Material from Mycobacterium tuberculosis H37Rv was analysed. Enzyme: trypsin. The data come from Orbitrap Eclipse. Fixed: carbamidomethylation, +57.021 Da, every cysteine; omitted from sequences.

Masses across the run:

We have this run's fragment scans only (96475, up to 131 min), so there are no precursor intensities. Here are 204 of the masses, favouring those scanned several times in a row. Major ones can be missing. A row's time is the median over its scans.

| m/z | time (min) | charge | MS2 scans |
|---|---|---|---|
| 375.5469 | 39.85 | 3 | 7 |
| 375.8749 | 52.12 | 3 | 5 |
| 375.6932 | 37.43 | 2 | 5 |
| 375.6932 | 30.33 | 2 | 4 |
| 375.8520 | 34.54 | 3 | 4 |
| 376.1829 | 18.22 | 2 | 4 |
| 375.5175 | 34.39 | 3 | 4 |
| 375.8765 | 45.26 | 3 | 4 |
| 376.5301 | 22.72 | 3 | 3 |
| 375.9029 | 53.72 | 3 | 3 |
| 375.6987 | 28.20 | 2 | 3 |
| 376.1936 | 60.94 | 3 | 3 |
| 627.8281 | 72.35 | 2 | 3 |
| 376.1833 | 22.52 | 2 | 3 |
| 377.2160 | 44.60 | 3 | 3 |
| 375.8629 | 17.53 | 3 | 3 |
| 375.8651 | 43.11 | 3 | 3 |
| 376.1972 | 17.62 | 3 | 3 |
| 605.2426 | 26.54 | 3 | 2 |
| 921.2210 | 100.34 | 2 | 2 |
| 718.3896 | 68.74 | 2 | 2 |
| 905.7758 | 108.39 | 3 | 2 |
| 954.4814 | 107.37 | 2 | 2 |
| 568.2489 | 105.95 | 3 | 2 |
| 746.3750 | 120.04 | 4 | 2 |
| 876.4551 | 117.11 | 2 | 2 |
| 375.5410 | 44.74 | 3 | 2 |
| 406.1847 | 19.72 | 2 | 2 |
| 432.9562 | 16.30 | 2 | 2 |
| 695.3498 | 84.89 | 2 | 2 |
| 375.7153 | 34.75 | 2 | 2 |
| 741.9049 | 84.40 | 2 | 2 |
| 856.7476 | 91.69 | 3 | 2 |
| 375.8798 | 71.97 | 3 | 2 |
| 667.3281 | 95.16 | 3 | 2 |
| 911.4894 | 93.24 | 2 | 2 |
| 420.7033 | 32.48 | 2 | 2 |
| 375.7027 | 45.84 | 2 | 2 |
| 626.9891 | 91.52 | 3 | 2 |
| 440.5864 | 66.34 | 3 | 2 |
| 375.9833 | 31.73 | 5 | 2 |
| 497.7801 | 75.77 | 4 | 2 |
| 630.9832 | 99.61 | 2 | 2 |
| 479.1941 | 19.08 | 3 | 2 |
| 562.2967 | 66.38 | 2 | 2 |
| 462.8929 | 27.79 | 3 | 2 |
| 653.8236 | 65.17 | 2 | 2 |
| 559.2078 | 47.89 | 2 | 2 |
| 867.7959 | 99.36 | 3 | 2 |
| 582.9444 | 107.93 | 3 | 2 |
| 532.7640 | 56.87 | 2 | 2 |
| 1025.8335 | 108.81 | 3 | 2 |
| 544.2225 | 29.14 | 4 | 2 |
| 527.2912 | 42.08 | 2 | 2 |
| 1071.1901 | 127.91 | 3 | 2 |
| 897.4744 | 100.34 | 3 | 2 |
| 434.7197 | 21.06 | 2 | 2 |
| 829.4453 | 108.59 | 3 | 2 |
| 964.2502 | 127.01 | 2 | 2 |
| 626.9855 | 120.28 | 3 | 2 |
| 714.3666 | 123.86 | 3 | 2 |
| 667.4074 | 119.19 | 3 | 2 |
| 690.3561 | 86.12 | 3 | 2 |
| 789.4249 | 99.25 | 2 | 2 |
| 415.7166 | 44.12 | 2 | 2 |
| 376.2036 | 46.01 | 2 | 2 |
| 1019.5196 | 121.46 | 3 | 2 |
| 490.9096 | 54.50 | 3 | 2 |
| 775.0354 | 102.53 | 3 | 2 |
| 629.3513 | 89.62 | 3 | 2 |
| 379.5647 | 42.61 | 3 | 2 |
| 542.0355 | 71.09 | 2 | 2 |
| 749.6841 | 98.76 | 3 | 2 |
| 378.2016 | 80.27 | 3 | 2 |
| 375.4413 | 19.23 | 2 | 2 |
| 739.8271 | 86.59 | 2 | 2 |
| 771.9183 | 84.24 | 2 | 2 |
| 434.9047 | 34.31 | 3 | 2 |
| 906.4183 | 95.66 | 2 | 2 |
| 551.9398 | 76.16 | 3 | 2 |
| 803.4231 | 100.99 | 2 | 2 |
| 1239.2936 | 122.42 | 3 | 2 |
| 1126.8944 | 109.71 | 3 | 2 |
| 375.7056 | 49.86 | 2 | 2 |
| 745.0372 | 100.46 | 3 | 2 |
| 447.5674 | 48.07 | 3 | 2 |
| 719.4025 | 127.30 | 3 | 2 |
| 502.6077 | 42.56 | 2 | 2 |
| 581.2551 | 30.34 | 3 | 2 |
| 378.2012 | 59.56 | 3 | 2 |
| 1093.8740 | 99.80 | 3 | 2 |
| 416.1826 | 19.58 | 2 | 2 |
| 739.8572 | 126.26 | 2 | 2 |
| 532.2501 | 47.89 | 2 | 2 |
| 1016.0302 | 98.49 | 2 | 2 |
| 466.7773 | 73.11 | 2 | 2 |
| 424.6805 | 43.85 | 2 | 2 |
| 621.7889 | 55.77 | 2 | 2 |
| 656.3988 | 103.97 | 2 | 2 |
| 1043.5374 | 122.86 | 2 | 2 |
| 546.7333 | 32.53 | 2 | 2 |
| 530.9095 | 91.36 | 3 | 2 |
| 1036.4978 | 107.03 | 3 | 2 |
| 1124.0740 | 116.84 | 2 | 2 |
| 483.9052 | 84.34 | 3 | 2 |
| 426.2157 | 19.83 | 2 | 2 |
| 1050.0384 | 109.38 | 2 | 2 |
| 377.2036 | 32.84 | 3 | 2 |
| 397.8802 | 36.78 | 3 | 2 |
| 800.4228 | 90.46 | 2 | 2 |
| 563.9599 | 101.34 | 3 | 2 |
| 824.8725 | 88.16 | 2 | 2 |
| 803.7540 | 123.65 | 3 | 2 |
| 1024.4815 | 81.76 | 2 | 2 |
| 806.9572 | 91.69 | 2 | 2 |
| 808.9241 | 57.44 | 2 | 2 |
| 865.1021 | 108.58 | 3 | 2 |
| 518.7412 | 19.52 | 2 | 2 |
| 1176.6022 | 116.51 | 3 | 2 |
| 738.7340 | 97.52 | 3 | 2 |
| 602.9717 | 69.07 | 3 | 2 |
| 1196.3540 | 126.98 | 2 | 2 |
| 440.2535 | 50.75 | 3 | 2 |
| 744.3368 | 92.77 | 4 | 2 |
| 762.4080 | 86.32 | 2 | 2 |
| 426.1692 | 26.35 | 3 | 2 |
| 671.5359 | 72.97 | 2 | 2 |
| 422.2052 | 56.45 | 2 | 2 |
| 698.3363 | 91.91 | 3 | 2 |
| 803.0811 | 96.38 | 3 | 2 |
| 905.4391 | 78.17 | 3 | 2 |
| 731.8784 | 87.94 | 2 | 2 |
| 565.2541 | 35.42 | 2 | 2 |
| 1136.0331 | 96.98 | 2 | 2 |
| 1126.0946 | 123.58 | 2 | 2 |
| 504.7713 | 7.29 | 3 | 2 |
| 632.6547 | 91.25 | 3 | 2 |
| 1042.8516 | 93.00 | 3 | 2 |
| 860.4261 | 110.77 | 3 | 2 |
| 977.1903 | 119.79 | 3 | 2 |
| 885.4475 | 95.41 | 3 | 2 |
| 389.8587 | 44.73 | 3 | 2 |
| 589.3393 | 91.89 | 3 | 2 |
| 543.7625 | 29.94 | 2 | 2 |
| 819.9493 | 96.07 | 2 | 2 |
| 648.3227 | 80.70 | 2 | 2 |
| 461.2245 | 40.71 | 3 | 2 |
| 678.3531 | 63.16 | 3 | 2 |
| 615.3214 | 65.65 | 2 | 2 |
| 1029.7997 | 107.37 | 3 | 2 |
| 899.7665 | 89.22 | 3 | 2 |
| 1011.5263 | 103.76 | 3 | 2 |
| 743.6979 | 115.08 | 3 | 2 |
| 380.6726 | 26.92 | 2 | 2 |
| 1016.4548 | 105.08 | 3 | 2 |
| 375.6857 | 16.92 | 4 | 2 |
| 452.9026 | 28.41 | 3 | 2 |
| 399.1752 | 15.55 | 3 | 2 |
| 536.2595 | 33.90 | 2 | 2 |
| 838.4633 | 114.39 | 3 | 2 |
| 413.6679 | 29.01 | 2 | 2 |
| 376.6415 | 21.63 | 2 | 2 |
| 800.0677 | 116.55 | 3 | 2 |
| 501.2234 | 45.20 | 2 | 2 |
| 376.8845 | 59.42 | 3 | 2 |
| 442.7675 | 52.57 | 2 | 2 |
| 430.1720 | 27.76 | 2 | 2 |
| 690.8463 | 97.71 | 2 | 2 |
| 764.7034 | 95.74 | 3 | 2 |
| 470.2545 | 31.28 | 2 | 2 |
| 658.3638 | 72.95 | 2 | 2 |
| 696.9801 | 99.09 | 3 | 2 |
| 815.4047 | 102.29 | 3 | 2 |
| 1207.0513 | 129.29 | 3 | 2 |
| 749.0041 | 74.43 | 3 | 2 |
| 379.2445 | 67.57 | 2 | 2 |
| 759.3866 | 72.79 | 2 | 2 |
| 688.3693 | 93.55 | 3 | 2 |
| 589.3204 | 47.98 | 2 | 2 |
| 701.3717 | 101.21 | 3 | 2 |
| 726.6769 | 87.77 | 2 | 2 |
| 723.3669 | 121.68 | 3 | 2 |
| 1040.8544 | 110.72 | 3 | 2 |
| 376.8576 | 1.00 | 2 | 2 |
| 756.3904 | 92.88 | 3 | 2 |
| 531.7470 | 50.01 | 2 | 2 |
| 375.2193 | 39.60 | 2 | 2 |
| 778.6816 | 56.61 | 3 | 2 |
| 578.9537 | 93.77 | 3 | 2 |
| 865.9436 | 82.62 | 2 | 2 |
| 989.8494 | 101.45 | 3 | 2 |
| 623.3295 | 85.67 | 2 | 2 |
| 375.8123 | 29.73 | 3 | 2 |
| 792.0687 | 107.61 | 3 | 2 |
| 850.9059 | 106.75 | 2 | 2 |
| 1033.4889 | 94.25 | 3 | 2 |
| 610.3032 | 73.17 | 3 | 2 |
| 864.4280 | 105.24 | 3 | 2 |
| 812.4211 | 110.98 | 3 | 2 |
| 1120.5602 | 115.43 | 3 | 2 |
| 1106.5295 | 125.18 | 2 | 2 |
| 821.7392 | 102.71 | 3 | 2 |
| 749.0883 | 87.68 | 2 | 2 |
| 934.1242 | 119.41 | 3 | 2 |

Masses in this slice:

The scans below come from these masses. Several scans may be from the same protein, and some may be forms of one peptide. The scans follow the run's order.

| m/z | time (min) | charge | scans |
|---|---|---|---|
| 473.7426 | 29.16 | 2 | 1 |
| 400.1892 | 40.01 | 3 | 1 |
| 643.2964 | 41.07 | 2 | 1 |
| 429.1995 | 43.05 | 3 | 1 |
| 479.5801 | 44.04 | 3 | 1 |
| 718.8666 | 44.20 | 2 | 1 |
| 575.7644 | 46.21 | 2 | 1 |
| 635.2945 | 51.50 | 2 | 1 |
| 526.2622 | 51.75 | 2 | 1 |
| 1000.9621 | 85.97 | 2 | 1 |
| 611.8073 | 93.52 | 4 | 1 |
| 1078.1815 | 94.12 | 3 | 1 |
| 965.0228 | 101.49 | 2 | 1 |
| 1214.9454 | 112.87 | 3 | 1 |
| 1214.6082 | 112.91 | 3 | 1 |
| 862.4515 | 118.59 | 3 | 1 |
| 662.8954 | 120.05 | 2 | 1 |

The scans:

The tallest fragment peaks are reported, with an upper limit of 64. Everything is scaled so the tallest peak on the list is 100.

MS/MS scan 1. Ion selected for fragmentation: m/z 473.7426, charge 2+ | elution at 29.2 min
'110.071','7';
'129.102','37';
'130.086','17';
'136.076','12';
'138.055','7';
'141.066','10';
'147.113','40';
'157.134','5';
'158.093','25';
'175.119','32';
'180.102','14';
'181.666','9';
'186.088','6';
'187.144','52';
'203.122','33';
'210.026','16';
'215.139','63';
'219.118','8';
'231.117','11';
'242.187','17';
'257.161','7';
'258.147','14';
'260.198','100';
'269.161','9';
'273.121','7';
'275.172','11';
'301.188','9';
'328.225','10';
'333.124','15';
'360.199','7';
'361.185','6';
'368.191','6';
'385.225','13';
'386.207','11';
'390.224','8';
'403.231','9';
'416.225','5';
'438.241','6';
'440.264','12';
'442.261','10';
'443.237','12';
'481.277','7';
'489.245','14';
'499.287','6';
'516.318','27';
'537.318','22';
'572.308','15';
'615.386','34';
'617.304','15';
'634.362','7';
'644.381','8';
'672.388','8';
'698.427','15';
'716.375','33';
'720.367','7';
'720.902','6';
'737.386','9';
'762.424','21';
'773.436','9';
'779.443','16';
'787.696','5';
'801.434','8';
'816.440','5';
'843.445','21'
Peptide call: MVVQQADR (secure)
Peak labels: 158.093 y1-NH3, 175.119 y1, 203.122 a2, 231.117 b2, 273.121 y2-NH3, 361.185 y3, 489.245 y4, 617.304 y5, 716.375 y6
Probable co-eluting peptide: NAM[+15.9949]VLQQK (2+, m/z 474.25): 147.113 y1, 186.088 b2, 275.172 y2, 333.124 b3, 403.231 y3, 516.318 y4, 615.386 y5, 762.424 y6

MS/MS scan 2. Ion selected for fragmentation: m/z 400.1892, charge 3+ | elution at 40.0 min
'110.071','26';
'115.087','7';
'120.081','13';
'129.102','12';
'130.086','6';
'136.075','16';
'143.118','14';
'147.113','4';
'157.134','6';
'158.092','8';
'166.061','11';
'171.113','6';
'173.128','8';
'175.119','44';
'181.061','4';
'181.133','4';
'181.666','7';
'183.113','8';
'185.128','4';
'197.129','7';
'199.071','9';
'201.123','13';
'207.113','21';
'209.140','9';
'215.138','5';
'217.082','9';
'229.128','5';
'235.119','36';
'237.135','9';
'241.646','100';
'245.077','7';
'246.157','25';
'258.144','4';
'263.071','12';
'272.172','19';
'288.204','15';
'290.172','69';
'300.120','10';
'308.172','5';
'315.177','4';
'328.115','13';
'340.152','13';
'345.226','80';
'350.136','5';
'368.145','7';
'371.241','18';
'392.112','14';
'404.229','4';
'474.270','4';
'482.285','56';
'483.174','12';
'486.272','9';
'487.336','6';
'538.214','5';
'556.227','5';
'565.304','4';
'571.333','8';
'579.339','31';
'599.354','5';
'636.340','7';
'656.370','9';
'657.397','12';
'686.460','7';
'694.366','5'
Peptide call: M[+15.9949]DELDPHVAR (secure)
Peak labels: 110.071 Imm-H, 143.118 int. VA-CO, 158.092 y1-NH3, 171.113 int. VA, 175.119 y1, 199.071 b2-CH4SO, 209.140 int. HV-CO, 217.082 int. DE-CO, 229.128 y2-NH3, 235.119 int. PH, 237.135 int. HV, 241.646 y4^2, 245.077 int. DE, 246.157 y2, 263.071 b2, 290.172 y5^2, 308.172 int. HVA, 328.115 b3-CH4SO, 345.226 y3, 392.112 b3, 404.229 y7^2, 482.285 y4, 556.227 b5-CH4SO, 579.339 y5, 694.366 y6
Probable co-eluting peptide: AAGIDPVR (2+, m/z 399.73): 371.241 y3, 486.272 y4, 599.354 y5, 656.370 y6

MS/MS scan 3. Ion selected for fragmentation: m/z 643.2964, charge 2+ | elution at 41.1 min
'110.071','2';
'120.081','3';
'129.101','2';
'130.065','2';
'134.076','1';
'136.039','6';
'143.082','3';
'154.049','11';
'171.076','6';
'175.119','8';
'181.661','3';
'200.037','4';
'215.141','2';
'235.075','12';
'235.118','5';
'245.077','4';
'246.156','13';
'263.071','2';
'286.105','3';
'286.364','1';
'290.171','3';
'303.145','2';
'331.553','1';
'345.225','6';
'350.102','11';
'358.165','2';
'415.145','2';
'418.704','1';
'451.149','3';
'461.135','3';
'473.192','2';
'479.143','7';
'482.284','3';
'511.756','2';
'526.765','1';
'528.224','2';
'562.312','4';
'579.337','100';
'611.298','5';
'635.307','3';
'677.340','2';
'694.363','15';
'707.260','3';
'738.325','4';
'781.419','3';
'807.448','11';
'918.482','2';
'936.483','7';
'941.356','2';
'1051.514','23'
Relative to scan 2, the neutral mass is about 87.03 Da heavier. Recurring here: that scan's y1, y2, y3, y4, y5, y5^2 and y6. Moved by the same mass: that scan's b2 to 350.102 (b3 here), b3 to 479.143 (b4 here).
Peptide call: SM[+15.9949]DELDPHVAR (secure)
Peak labels: 110.071 Imm-H, 171.076 b2-CH4SO, 175.119 y1, 235.075 b2, 235.118 int. PH, 245.077 int. DE, 246.156 y2, 263.071 int. M[+15.9949]D, 286.105 b3-CH4SO, 290.171 y5^2, 345.225 y3, 350.102 b3, 415.145 b4-CH4SO, 451.149 a4, 461.135 b4-H2O, 479.143 b4, 482.284 y4, 562.312 y5-NH3, 579.337 y5, 611.298 precursor-CH4SO^2, 677.340 y6-NH3, 694.363 y6, 707.260 b6, 807.448 y7, 918.482 y8-H2O, 936.483 y8, 941.356 b8, 1051.514 y9

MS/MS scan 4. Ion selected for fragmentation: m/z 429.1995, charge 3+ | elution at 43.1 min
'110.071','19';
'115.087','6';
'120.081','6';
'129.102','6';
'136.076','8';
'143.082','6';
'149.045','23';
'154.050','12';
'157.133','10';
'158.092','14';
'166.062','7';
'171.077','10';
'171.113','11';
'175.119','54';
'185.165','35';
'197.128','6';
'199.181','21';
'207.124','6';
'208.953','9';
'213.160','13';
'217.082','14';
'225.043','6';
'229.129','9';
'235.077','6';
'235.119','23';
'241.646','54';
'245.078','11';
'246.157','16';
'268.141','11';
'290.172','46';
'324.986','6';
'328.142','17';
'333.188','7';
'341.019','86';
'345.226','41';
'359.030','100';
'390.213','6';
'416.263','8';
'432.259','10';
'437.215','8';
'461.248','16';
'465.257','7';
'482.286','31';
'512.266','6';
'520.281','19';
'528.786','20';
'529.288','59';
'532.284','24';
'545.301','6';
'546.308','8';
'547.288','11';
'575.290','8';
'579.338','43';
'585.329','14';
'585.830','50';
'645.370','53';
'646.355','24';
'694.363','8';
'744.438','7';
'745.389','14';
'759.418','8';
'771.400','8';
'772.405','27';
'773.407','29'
Same neutral mass as scan 3, at another charge, but 2 min later. The peaks in common include scan 3's b2, y1, y2, y3, y4, y5, y5^2 and y6.
Peptide call: SM[+15.9949]DELDPHVAR (secure)
Peak labels: 110.071 Imm-H, 158.092 y1-NH3, 171.077 b2-CH4SO, 175.119 y1, 229.129 y2-NH3, 235.077 b2, 241.646 y4^2, 246.157 y2, 290.172 y5^2, 345.226 y3, 465.257 y4-NH3, 482.286 y4, 579.338 y5, 694.363 y6

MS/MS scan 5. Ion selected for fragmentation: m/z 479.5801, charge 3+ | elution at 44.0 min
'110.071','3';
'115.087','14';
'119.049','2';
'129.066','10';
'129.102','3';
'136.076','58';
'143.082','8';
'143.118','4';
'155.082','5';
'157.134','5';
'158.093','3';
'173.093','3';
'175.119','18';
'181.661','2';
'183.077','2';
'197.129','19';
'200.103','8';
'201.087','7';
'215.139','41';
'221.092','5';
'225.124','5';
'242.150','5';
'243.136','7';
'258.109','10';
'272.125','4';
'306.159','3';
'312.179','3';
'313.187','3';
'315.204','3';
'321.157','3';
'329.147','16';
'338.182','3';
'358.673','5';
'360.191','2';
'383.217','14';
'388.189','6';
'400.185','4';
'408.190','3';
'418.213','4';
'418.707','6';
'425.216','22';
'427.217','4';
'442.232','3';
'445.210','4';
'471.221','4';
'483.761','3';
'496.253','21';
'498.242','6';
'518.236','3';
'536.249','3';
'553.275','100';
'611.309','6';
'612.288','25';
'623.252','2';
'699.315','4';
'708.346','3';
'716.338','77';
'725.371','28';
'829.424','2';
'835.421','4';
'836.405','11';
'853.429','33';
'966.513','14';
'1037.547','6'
Peptide call: AAGAEAIQINDAHR (secure)
Peak labels: 110.071 Imm-H, 115.087 a2, 143.082 b2, 158.093 y1-NH3, 175.119 y1, 200.103 b3, 258.109 int. GAE, 272.125 int. AEA, 312.179 y2, 313.187 int. AIQ, 329.147 int. AGAE, 383.217 y3, 400.185 b5, 418.213 y7-H2O^2, 418.707 y7-NH3^2, 427.217 y7^2, 442.232 int. EAIQ, 471.221 b6, 483.761 y8^2, 498.242 y4, 612.288 y5, 708.346 y6-NH3, 725.371 y6, 835.421 y7-H2O, 836.405 y7-NH3, 853.429 y7, 966.513 y8, 1037.547 y9
Probable co-eluting peptide: ELYGASYR (2+, m/z 479.74): 243.136 b2, 338.182 y2, 425.216 y3, 496.253 y4, 553.275 y5, 716.338 y6, 829.424 y7

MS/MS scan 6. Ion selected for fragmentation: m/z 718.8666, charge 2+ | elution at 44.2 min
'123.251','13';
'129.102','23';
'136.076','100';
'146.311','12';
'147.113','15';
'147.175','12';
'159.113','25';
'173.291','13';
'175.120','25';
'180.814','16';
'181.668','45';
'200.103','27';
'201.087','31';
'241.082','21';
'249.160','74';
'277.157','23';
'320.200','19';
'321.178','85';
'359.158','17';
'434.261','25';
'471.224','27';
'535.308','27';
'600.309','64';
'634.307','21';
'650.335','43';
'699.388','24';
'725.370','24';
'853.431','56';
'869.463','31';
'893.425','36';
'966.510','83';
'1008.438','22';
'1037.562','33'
The same neutral mass as scan 5, in a different charge state and at about the same time. Shared peaks include that scan's b3, b6, y1, y6, y7, y8 and y9.
Peptide call: AAGAEAIQINDAHR (probable)
Peak labels: 175.120 y1, 200.103 b3, 471.224 b6, 725.370 y6, 853.431 y7, 966.510 y8, 1037.562 y9

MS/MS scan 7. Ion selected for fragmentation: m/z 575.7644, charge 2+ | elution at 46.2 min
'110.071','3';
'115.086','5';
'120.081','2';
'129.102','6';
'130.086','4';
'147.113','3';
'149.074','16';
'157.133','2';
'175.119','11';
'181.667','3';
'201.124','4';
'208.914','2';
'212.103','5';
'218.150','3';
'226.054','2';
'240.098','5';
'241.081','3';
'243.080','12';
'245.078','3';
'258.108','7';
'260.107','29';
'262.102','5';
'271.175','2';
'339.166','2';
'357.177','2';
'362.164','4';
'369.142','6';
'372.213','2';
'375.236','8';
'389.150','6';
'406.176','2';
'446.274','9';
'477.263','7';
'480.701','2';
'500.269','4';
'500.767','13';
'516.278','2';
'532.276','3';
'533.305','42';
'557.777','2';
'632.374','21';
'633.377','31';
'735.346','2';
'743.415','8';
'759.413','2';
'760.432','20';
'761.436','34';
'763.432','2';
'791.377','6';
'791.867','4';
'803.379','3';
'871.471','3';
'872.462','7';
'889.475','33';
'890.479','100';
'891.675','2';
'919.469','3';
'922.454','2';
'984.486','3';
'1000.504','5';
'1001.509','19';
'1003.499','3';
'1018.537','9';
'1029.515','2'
Peptide call: no reliable match
A peptide near this m/z would explain some peaks: MQEQVSASLR (2+, m/z 574.79): 175.119 y1, 260.107 b2, 375.236 y3, 389.150 b3, 446.274 y4, 533.305 y5, 632.374 y6, 760.432 y7, 889.475 y8

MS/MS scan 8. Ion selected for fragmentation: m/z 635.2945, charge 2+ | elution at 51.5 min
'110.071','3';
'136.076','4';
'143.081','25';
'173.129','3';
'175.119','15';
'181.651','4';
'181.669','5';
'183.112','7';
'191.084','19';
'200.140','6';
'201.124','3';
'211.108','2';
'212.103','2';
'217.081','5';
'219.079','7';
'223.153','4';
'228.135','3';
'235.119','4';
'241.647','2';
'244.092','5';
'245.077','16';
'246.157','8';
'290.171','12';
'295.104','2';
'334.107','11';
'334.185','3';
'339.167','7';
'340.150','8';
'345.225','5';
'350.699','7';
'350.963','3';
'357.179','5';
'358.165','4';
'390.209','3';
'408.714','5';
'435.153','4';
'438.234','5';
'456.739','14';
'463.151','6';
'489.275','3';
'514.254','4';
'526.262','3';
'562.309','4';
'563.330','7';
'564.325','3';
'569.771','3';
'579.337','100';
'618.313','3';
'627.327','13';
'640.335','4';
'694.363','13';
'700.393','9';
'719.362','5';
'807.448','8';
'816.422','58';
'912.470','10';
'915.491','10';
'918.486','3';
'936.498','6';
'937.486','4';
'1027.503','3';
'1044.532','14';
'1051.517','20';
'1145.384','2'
Against scan 4, this peptide measures about 16.00 Da lighter. Shared peaks include that scan's y1, y2, y3, y5, y5^2 and y6. Shifted by that mass: scan 4's b2 to 219.079.
Peptide call: SMDELDPHVAR (probable)
Peak labels: 110.071 Imm-H, 175.119 y1, 191.084 a2, 217.081 int. DE-CO, 219.079 b2, 235.119 int. PH, 245.077 int. DE, 246.157 y2, 290.171 y5^2, 334.107 b3, 334.185 int. PHV, 345.225 y3, 435.153 a4, 463.151 b4, 526.262 y9^2, 562.309 y5-NH3, 579.337 y5, 694.363 y6, 807.448 y7, 918.486 y8-H2O, 936.498 y8, 1051.517 y9

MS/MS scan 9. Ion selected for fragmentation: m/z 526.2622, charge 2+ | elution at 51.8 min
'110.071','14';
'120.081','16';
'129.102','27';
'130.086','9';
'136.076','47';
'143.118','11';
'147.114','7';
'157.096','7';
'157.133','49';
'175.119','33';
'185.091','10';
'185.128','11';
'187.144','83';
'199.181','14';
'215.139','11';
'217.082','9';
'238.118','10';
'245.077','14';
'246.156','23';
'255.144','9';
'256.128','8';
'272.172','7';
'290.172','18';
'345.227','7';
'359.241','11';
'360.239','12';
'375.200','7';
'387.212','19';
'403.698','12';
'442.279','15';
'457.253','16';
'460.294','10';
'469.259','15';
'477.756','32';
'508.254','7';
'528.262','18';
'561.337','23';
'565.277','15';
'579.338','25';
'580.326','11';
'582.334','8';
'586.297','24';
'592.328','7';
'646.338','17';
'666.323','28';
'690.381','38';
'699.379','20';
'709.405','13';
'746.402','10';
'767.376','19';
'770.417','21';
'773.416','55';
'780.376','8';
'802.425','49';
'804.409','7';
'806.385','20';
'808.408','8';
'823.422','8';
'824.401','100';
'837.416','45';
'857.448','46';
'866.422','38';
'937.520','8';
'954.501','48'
Relative to scan 8, the neutral mass is about 218.06 Da lighter. The peaks in common include scan 8's y1, y2, y3, y5 and y5^2.
Peptide call: DELDPHVAR (probable)
Peak labels: 110.071 Imm-H, 175.119 y1, 217.082 a2, 245.077 b2, 246.156 y2, 290.172 y5^2, 345.227 y3, 579.338 y5
Probable co-eluting peptide: TLM[+15.9949]ETTLAR (2+, m/z 526.28): 215.139 b2, 359.241 y3, 561.337 y5, 690.381 y6, 837.416 y7

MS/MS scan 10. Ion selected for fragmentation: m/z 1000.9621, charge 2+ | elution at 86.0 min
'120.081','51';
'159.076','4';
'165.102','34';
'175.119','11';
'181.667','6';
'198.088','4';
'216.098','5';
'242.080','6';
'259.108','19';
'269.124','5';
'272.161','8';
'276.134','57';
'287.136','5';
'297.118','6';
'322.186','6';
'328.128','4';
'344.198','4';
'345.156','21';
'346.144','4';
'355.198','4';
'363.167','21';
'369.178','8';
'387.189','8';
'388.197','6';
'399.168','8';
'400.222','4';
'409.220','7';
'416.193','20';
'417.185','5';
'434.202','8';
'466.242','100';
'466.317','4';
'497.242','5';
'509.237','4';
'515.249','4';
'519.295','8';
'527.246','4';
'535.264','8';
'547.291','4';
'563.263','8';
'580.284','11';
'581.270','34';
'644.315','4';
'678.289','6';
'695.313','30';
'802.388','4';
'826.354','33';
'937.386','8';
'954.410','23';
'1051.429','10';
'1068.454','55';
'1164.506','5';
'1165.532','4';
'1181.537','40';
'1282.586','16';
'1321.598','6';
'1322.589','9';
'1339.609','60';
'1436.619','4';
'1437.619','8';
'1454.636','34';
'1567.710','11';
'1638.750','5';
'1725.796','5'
Peptide call: FQSALDGTLNQMNN[+0.9840]GSFR (probable); alternatively FQSALDGTLNQMN[+0.9840]NGSFR (outside chance)
The fragments leave the site open.
Peak labels for the leading candidate: 120.081 Imm-F, 159.076 int. SA, 175.119 y1, 198.088 int. QS-H2O, 216.098 int. QS, 259.108 b2-NH3, 269.124 int. QSA-H2O, 272.161 int. SAL, 276.134 b2, 287.136 int. QSA, 322.186 y2, 345.156 b3-H2O, 346.144 b3-NH3, 363.167 b3, 387.189 int. SALD, 400.222 int. QSAL, 409.220 y3, 416.193 b4-H2O, 434.202 b4, 466.242 y4, 519.295 a5, 547.291 b5, 563.263 y5-H2O, 581.270 y5, 678.289 y6-NH3, 695.313 y6, 826.354 y7, 937.386 y8-NH3, 954.410 y8, 1051.429 y9-NH3, 1068.454 y9, 1164.506 y10-NH3, 1181.537 y10, 1282.586 y11, 1321.598 y12-H2O, 1322.589 y12-NH3, 1339.609 y12, 1436.619 y13-H2O, 1437.619 y13-NH3, 1454.636 y13, 1567.710 y14, 1638.750 y15, 1725.796 y16

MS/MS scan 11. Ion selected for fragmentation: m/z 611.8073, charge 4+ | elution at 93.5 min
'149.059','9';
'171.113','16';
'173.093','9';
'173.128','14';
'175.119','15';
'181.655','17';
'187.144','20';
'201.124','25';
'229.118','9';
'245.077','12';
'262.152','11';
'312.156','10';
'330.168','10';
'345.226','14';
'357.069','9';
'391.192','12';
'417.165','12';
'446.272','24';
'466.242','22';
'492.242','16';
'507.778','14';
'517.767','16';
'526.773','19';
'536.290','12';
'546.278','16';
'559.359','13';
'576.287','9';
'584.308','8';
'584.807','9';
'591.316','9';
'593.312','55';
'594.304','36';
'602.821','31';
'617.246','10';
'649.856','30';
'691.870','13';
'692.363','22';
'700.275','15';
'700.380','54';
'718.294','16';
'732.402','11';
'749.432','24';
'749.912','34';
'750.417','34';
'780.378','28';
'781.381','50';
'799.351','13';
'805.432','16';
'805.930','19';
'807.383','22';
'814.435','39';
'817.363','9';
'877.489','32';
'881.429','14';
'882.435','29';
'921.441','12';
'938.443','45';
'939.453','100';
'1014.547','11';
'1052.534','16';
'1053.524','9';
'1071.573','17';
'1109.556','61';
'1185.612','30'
Peptide call: ATDEAETVEVTINGHQW[+3.9949]LTGLR (probable)
Peak labels: 171.113 int. GL, 173.093 b2, 173.128 int. TV-CO, 175.119 y1, 201.124 int. TV, 229.118 int. VE, 245.077 int. DE, 312.156 int. ETV-H2O, 330.168 int. ETV, 345.226 y3, 417.165 b4, 446.272 y4, 507.778 y8^2, 536.290 y9^2, 559.359 y5, 584.308 y10-H2O^2, 584.807 y10-NH3^2, 593.312 y10^2, 617.246 b6, 649.856 y11^2, 691.870 y12-NH3^2, 700.275 b7-H2O, 700.380 y12^2, 718.294 b7, 732.402 y6-NH3, 749.432 y6, 749.912 y13^2, 750.417 y13^2 M+1, 799.351 b8-H2O, 805.432 y14-H2O^2, 805.930 y14-NH3^2, 814.435 y14^2, 817.363 b8, 877.489 y7, 1014.547 y8, 1071.573 y9, 1185.612 y10

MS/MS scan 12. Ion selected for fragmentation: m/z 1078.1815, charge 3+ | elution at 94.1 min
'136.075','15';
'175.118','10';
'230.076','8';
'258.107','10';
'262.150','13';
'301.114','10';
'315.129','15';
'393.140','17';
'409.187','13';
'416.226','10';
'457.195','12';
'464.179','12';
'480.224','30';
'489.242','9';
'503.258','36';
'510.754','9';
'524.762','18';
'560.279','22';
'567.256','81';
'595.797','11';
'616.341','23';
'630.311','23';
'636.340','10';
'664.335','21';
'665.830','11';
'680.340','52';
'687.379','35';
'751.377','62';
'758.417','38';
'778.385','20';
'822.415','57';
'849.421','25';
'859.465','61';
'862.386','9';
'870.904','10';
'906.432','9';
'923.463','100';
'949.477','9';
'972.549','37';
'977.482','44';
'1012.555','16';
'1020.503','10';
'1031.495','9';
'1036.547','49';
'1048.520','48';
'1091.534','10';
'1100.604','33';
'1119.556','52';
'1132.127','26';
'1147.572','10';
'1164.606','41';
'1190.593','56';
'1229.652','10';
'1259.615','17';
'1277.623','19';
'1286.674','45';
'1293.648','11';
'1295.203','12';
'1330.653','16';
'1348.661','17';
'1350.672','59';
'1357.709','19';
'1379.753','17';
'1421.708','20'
Peptide call: VNEALHNAQAAASAYNDAAGEQLTAALSAM[+15.9949]SR (secure)
Peak labels: 136.075 Imm-Y, 175.118 y1, 230.076 int. ND, 258.107 int. EQ, 262.150 y2, 301.114 int. NDA, 315.129 int. NEA, 393.140 int. YND, 409.187 y3, 416.226 y4-CH4SO, 464.179 int. AYND, 480.224 y4, 489.242 b9^2, 503.258 y5-CH4SO, 524.762 b10^2, 560.279 b11^2, 567.256 y5, 595.797 b12^2, 616.341 y6-CH4SO, 630.311 b13-H2O^2, 665.830 b14-H2O^2, 680.340 y6, 687.379 y7-CH4SO, 751.377 y7, 758.417 y8-CH4SO, 778.385 b7, 822.415 y8, 849.421 b8, 859.465 y9-CH4SO, 862.386 b17-NH3^2, 870.904 b17^2, 923.463 y9, 972.549 y10-CH4SO, 977.482 b9, 1031.495 b10-NH3, 1036.547 y10, 1048.520 b10, 1100.604 y11-CH4SO, 1119.556 b11, 1147.572 y11-NH3, 1164.606 y11, 1190.593 b12, 1229.652 y12-CH4SO, 1259.615 b13-H2O, 1277.623 b13, 1286.674 y13-CH4SO, 1293.648 y12, 1330.653 b14-H2O, 1348.661 b14, 1350.672 y13, 1357.709 y14-CH4SO, 1421.708 y14

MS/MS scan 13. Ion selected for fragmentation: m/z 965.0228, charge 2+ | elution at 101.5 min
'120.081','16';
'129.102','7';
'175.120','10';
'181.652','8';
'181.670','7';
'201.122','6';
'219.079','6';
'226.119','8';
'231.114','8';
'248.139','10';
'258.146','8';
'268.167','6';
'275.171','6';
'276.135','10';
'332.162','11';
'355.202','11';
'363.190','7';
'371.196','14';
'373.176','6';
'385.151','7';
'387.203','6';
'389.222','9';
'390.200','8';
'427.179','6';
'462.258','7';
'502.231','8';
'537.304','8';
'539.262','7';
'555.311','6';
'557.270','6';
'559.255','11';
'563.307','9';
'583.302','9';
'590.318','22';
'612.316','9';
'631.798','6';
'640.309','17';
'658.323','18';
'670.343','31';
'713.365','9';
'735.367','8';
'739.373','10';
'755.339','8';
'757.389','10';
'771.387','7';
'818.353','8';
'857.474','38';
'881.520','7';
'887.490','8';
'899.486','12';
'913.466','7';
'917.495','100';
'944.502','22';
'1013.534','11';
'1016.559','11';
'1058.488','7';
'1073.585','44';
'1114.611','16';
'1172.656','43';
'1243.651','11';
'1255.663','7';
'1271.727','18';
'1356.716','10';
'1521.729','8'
Peptide call: VGVDTWVVGVPGSLTVDTK (secure)
Peak labels: 129.102 a2, 201.122 int. SL, 258.146 int. GSL, 355.202 int. PGSL, 363.190 y3, 371.196 b4, 373.176 int. GVDT, 387.203 int. TWV, 462.258 y4, 502.231 int. VDTW, 537.304 y11^2, 563.307 y5, 640.309 b6-H2O, 658.323 b6, 739.373 b7-H2O, 757.389 b7, 899.486 y9-H2O, 913.466 b9, 917.495 y9, 1016.559 y10, 1073.585 y11, 1172.656 y12, 1271.727 y13

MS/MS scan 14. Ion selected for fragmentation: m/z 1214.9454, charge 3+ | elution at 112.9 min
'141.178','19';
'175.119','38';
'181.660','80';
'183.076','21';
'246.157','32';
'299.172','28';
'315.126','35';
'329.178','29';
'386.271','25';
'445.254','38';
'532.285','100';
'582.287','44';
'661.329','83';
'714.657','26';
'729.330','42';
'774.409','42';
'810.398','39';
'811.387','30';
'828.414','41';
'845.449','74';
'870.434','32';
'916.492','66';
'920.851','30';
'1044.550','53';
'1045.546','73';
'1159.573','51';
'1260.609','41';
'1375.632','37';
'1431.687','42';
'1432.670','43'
Peptide call: EATLNAEVIDLQNTLNALQASGNTDQAALESAQAR with an M+2 precursor (probable)
Peak labels: 175.119 y1, 183.076 b2-H2O, 246.157 y2, 299.172 int. LNA, 445.254 y4, 532.285 y5, 582.287 b6-H2O, 661.329 y6, 729.330 b7, 774.409 y7, 810.398 b8-H2O, 811.387 b8-NH3, 828.414 b8, 845.449 y8, 916.492 y9, 1044.550 y10, 1045.546 y10 M+1, 1159.573 y11, 1260.609 y12, 1431.687 y14

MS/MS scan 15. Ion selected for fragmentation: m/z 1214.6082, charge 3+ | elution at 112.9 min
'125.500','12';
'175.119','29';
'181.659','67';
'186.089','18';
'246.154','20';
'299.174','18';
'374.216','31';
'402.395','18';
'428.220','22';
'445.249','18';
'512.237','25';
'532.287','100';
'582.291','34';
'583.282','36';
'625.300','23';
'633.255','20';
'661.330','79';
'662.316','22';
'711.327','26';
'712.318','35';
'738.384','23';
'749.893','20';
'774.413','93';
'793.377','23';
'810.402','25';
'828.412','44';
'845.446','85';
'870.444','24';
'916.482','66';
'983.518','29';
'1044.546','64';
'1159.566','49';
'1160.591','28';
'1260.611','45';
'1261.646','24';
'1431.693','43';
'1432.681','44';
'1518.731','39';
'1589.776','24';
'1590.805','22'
Peptide call: EATLNAEVIDLQNTLNALQASGNTDQAALESAQAR with an M+1 precursor (probable)
Peak labels: 175.119 y1, 186.089 int. NA, 246.154 y2, 299.174 int. LNA, 374.216 y3, 428.220 y4-NH3, 445.249 y4, 512.237 b5-NH3, 532.287 y5, 582.291 b6-H2O, 583.282 b6-NH3, 661.330 y6, 711.327 b7-H2O, 712.318 b7-NH3, 774.413 y7, 810.402 b8-H2O, 828.412 b8, 845.446 y8, 916.482 y9, 1044.546 y10, 1159.566 y11, 1260.611 y12, 1431.693 y14, 1518.731 y15, 1589.776 y16

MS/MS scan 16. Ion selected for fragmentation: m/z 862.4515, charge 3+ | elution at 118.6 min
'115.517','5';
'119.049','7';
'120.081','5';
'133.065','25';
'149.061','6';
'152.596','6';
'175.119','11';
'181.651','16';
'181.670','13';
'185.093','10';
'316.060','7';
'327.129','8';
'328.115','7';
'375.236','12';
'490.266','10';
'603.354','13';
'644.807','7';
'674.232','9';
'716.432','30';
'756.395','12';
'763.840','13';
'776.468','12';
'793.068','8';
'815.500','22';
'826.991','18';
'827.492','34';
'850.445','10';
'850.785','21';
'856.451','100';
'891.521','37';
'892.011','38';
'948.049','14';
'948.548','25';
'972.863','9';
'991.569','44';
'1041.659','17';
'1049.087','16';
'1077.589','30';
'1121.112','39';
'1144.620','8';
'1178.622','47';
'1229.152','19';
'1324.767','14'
Peptide call: QTDSGDSLETARPADLLVLLDSLR (secure)
Peak labels: 175.119 y1, 327.129 b3-H2O, 328.115 b3-NH3, 375.236 y3, 490.266 y4, 603.354 y5, 674.232 b7-NH3, 716.432 y6, 763.840 b15-H2O^2, 776.468 y14^2, 815.500 y7, 826.991 y15^2, 827.492 y15^2 M+1, 856.451 precursor-H2O^3, 891.521 y16^2, 948.049 y17^2, 948.548 y17^2 M+1, 991.569 y18^2, 1041.659 y9, 1049.087 y19^2, 1077.589 y20^2, 1121.112 y21^2, 1178.622 y22^2, 1229.152 y23^2, 1324.767 y12

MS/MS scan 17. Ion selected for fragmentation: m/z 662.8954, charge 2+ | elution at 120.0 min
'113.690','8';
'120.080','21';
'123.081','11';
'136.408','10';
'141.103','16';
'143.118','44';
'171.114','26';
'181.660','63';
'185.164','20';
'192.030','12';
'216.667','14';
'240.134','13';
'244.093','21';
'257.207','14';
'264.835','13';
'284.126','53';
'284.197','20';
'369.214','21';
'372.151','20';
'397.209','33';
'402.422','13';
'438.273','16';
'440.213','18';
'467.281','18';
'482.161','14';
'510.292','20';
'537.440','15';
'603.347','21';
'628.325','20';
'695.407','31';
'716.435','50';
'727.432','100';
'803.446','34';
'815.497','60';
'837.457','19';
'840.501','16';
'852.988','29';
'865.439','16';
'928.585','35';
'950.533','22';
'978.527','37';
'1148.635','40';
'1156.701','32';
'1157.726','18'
Compared with scan 16, this peptide measures about 1260.56 Da lighter. The peaks in common include that scan's y5, y6 and y7.
Peptide call: PADLLVLLDSLR (secure)
Peak labels: 141.103 a2, 284.126 b3, 369.214 a4, 397.209 b4, 510.292 b5, 603.347 y5, 716.435 y6, 815.497 y7, 928.585 y8, 1156.701 y10

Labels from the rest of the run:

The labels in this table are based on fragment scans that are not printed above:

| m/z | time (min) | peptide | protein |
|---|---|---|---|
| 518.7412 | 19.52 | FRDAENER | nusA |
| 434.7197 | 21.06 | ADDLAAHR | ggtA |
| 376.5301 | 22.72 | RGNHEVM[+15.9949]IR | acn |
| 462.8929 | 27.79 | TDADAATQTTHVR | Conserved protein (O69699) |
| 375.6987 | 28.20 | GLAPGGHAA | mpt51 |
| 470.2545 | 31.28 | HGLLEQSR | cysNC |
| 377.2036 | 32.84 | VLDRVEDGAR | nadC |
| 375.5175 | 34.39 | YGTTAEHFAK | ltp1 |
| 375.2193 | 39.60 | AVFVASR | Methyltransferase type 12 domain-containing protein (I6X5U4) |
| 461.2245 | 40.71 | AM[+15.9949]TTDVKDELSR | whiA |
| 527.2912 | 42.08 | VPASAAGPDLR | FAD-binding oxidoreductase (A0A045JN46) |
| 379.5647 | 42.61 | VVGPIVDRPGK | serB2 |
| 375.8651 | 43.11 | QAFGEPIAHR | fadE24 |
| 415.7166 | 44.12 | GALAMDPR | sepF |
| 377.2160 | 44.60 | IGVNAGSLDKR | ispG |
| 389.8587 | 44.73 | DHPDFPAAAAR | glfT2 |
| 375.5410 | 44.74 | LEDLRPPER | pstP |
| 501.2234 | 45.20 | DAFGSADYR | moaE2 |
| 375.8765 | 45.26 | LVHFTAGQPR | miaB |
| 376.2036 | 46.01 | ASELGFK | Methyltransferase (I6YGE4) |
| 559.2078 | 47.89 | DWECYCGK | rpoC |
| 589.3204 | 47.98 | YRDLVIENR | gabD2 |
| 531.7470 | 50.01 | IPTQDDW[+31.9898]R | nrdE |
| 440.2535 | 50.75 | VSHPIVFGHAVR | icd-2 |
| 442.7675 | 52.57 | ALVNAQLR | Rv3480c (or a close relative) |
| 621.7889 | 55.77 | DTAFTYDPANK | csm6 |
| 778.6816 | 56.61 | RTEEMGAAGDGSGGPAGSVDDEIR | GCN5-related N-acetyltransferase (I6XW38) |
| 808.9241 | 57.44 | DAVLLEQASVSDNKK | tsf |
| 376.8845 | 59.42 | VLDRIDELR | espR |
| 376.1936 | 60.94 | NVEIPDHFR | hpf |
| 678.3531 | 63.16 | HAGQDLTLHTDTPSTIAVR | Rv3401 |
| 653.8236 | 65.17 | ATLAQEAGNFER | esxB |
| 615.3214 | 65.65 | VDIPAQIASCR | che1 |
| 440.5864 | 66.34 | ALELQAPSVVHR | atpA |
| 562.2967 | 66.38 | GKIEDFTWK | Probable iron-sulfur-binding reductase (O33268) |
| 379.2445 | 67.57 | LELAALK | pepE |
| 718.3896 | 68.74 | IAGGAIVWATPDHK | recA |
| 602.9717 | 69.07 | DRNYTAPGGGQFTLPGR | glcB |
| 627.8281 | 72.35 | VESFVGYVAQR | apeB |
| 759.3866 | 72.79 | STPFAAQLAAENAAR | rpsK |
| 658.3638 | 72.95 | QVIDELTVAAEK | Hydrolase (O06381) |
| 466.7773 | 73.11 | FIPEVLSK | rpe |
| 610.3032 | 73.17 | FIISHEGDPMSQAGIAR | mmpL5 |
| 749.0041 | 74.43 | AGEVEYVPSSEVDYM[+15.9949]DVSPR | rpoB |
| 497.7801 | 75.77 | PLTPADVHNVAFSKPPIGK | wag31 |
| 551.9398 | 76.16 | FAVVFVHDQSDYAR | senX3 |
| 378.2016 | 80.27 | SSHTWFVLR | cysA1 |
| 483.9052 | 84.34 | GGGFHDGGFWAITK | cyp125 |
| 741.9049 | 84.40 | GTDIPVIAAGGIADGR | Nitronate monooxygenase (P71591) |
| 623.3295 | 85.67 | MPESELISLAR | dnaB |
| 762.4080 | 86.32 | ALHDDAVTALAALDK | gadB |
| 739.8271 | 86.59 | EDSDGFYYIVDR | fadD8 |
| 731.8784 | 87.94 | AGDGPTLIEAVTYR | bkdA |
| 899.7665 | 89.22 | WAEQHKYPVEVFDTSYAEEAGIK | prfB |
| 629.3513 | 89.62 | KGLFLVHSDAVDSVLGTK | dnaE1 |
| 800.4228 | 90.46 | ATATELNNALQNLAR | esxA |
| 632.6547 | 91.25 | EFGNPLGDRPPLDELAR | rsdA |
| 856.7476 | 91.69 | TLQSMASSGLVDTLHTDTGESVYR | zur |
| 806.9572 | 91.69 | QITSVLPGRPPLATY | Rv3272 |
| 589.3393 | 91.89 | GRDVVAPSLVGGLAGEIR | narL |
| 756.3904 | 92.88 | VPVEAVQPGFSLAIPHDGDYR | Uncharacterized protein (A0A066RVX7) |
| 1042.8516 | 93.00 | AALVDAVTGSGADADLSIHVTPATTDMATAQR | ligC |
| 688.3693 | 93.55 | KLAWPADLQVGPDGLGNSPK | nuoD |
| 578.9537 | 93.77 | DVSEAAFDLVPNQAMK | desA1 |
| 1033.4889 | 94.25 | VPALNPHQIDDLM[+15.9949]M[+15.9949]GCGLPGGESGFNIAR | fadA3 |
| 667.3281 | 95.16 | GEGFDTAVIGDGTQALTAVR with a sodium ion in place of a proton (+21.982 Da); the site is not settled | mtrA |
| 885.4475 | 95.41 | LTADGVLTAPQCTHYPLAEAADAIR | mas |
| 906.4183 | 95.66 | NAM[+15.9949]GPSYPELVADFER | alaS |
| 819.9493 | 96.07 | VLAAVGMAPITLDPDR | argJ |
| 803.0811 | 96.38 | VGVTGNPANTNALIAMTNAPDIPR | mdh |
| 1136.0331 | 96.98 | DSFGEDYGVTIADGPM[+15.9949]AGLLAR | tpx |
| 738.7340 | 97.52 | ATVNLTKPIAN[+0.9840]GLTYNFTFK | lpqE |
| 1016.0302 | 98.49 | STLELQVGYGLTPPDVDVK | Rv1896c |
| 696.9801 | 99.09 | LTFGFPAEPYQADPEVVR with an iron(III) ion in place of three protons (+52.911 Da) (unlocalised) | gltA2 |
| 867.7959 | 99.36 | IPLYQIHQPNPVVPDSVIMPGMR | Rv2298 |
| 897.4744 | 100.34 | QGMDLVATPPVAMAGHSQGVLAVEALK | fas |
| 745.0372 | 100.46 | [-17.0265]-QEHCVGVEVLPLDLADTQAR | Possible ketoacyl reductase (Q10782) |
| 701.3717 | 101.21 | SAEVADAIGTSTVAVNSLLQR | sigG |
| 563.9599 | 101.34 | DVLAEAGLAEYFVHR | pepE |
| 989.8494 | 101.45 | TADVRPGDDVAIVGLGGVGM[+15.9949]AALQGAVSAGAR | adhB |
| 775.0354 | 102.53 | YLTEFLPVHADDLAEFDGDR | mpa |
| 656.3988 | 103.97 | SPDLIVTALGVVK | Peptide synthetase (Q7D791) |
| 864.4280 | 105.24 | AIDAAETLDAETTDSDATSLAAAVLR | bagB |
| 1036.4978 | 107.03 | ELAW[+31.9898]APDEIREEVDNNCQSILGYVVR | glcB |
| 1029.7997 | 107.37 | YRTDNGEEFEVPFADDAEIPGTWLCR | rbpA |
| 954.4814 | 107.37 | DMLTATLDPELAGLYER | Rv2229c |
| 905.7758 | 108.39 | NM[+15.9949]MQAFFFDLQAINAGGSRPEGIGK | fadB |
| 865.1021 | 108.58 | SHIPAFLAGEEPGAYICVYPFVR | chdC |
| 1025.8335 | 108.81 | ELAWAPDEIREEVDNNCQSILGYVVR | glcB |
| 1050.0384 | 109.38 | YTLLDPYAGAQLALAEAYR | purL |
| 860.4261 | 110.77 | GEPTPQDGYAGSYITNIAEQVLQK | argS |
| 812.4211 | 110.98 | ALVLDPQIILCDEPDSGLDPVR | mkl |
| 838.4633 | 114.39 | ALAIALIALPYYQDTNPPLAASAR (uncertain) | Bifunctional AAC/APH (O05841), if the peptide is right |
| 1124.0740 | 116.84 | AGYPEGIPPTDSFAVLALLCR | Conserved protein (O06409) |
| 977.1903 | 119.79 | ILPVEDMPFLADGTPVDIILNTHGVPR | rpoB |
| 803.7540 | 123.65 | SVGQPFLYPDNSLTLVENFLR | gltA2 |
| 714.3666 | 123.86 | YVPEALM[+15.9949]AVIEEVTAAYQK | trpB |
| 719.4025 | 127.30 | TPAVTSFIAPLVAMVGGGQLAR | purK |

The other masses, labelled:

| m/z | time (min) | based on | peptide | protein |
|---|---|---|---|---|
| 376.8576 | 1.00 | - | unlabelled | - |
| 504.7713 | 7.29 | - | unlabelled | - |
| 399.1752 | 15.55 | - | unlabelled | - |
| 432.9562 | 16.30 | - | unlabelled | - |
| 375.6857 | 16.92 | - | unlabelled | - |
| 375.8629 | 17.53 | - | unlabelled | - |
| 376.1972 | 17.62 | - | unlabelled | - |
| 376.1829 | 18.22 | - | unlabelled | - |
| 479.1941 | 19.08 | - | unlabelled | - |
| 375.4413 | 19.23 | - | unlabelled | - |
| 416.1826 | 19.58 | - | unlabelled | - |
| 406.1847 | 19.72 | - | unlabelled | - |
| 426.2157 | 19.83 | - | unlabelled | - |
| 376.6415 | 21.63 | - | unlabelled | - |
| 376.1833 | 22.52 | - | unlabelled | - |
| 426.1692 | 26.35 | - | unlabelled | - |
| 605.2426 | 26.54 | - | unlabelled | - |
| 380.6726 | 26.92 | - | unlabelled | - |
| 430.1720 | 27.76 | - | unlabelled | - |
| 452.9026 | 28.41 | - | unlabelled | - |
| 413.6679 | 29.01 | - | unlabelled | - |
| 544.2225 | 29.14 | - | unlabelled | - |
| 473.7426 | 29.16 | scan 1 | MVVQQADR | Rv1825 |
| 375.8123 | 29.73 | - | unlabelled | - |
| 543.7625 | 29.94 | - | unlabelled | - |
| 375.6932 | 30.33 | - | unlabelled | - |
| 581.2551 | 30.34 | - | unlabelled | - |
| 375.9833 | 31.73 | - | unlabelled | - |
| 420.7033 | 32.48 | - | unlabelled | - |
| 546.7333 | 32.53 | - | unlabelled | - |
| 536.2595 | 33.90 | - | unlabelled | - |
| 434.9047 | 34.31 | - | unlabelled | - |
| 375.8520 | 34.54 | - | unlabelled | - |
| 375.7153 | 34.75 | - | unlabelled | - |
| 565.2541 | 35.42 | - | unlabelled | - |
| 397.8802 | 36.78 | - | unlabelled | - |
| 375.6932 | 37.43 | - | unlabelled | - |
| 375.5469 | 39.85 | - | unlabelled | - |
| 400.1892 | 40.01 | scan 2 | M[+15.9949]DELDPHVAR | espL |
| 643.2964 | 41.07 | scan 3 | SM[+15.9949]DELDPHVAR | espL |
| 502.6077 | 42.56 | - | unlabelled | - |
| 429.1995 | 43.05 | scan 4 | SM[+15.9949]DELDPHVAR | espL |
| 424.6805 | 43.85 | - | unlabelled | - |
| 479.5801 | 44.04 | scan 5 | AAGAEAIQINDAHR | Rv1825 |
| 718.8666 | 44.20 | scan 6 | AAGAEAIQINDAHR | Rv1825 |
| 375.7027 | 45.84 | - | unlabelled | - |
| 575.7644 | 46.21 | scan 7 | unlabelled | - |
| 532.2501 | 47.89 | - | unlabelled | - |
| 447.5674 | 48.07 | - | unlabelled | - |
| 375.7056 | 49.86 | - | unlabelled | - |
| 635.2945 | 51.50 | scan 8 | SMDELDPHVAR | espL |
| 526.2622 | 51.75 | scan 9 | DELDPHVAR | espL |
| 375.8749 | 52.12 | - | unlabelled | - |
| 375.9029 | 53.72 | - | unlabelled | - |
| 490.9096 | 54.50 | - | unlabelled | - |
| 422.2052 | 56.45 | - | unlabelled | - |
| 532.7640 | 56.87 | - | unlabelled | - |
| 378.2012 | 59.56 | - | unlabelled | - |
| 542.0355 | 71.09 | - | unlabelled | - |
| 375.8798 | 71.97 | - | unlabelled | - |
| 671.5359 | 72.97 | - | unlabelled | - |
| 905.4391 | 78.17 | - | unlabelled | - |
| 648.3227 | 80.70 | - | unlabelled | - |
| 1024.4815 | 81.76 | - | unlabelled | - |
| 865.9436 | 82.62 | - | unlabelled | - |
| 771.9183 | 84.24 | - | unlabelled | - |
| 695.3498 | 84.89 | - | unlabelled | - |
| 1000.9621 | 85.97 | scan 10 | FQSALDGTLNQMNN[+0.9840]GSFR (site uncertain) | espL |
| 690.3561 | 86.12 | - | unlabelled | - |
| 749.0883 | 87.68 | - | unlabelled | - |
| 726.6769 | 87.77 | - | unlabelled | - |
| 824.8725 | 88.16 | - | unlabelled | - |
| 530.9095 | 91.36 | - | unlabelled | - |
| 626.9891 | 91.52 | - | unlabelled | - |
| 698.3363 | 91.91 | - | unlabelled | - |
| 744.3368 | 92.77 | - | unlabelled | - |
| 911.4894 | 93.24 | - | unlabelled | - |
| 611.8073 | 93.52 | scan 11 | ATDEAETVEVTINGHQW[+3.9949]LTGLR | espL |
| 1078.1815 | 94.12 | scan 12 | VNEALHNAQAAASAYNDAAGEQLTAALSAM[+15.9949]SR | espL |
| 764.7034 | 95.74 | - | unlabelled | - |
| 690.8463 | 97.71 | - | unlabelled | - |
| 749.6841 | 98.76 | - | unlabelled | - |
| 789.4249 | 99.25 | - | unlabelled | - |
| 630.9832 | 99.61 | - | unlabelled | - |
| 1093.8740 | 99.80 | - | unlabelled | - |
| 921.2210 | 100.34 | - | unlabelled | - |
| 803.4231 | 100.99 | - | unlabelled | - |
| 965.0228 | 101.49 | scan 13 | VGVDTWVVGVPGSLTVDTK | Rv1825 |
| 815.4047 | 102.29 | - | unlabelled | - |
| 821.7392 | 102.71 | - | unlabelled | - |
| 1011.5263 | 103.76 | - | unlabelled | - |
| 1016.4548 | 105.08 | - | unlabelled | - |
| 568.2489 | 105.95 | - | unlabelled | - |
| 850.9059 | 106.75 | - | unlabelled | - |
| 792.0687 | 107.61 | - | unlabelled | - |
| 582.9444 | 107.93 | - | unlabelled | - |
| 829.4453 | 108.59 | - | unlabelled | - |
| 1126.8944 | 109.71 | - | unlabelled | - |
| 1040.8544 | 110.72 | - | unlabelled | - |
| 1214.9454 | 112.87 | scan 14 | EATLNAEVIDLQNTLNALQASGNTDQAALESAQAR with an M+2 precursor | Rv1825 |
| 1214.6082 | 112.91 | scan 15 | EATLNAEVIDLQNTLNALQASGNTDQAALESAQAR with an M+1 precursor | Rv1825 |
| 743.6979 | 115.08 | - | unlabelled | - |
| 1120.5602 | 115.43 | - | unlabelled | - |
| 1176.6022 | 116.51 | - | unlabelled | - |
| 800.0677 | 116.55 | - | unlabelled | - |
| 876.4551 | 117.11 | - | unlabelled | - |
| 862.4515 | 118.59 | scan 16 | QTDSGDSLETARPADLLVLLDSLR | Rv1825 |
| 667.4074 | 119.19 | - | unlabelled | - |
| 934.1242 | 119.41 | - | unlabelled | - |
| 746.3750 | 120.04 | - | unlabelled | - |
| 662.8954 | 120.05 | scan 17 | PADLLVLLDSLR | Rv1825 |
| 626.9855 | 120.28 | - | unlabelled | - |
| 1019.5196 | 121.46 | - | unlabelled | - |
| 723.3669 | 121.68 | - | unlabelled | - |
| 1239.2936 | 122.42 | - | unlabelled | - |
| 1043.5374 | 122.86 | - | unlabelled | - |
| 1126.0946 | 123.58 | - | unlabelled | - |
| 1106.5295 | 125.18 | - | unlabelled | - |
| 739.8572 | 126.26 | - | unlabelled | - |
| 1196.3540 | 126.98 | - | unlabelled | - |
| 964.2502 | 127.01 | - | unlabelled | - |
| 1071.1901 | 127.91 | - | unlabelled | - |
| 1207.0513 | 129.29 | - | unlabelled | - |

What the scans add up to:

- Scans 1, 5, 6, 13, 14, 15, 16 and 17: 6 peptides of UPF0749 protein Rv1825 (Rv1825, P9WFG3). These scans cover residues 90-113, 116-150, 193-206, 210-228 and 266-273 of its 292 residues.
- Scans 2, 3, 4, 8, 9, 10, 11 and 12: 6 peptides of ESX-1 secretion-associated protein EspL (espL, P9WJB9). These scans cover residues 2-12, 20-59 and 77-108 of its 115 residues.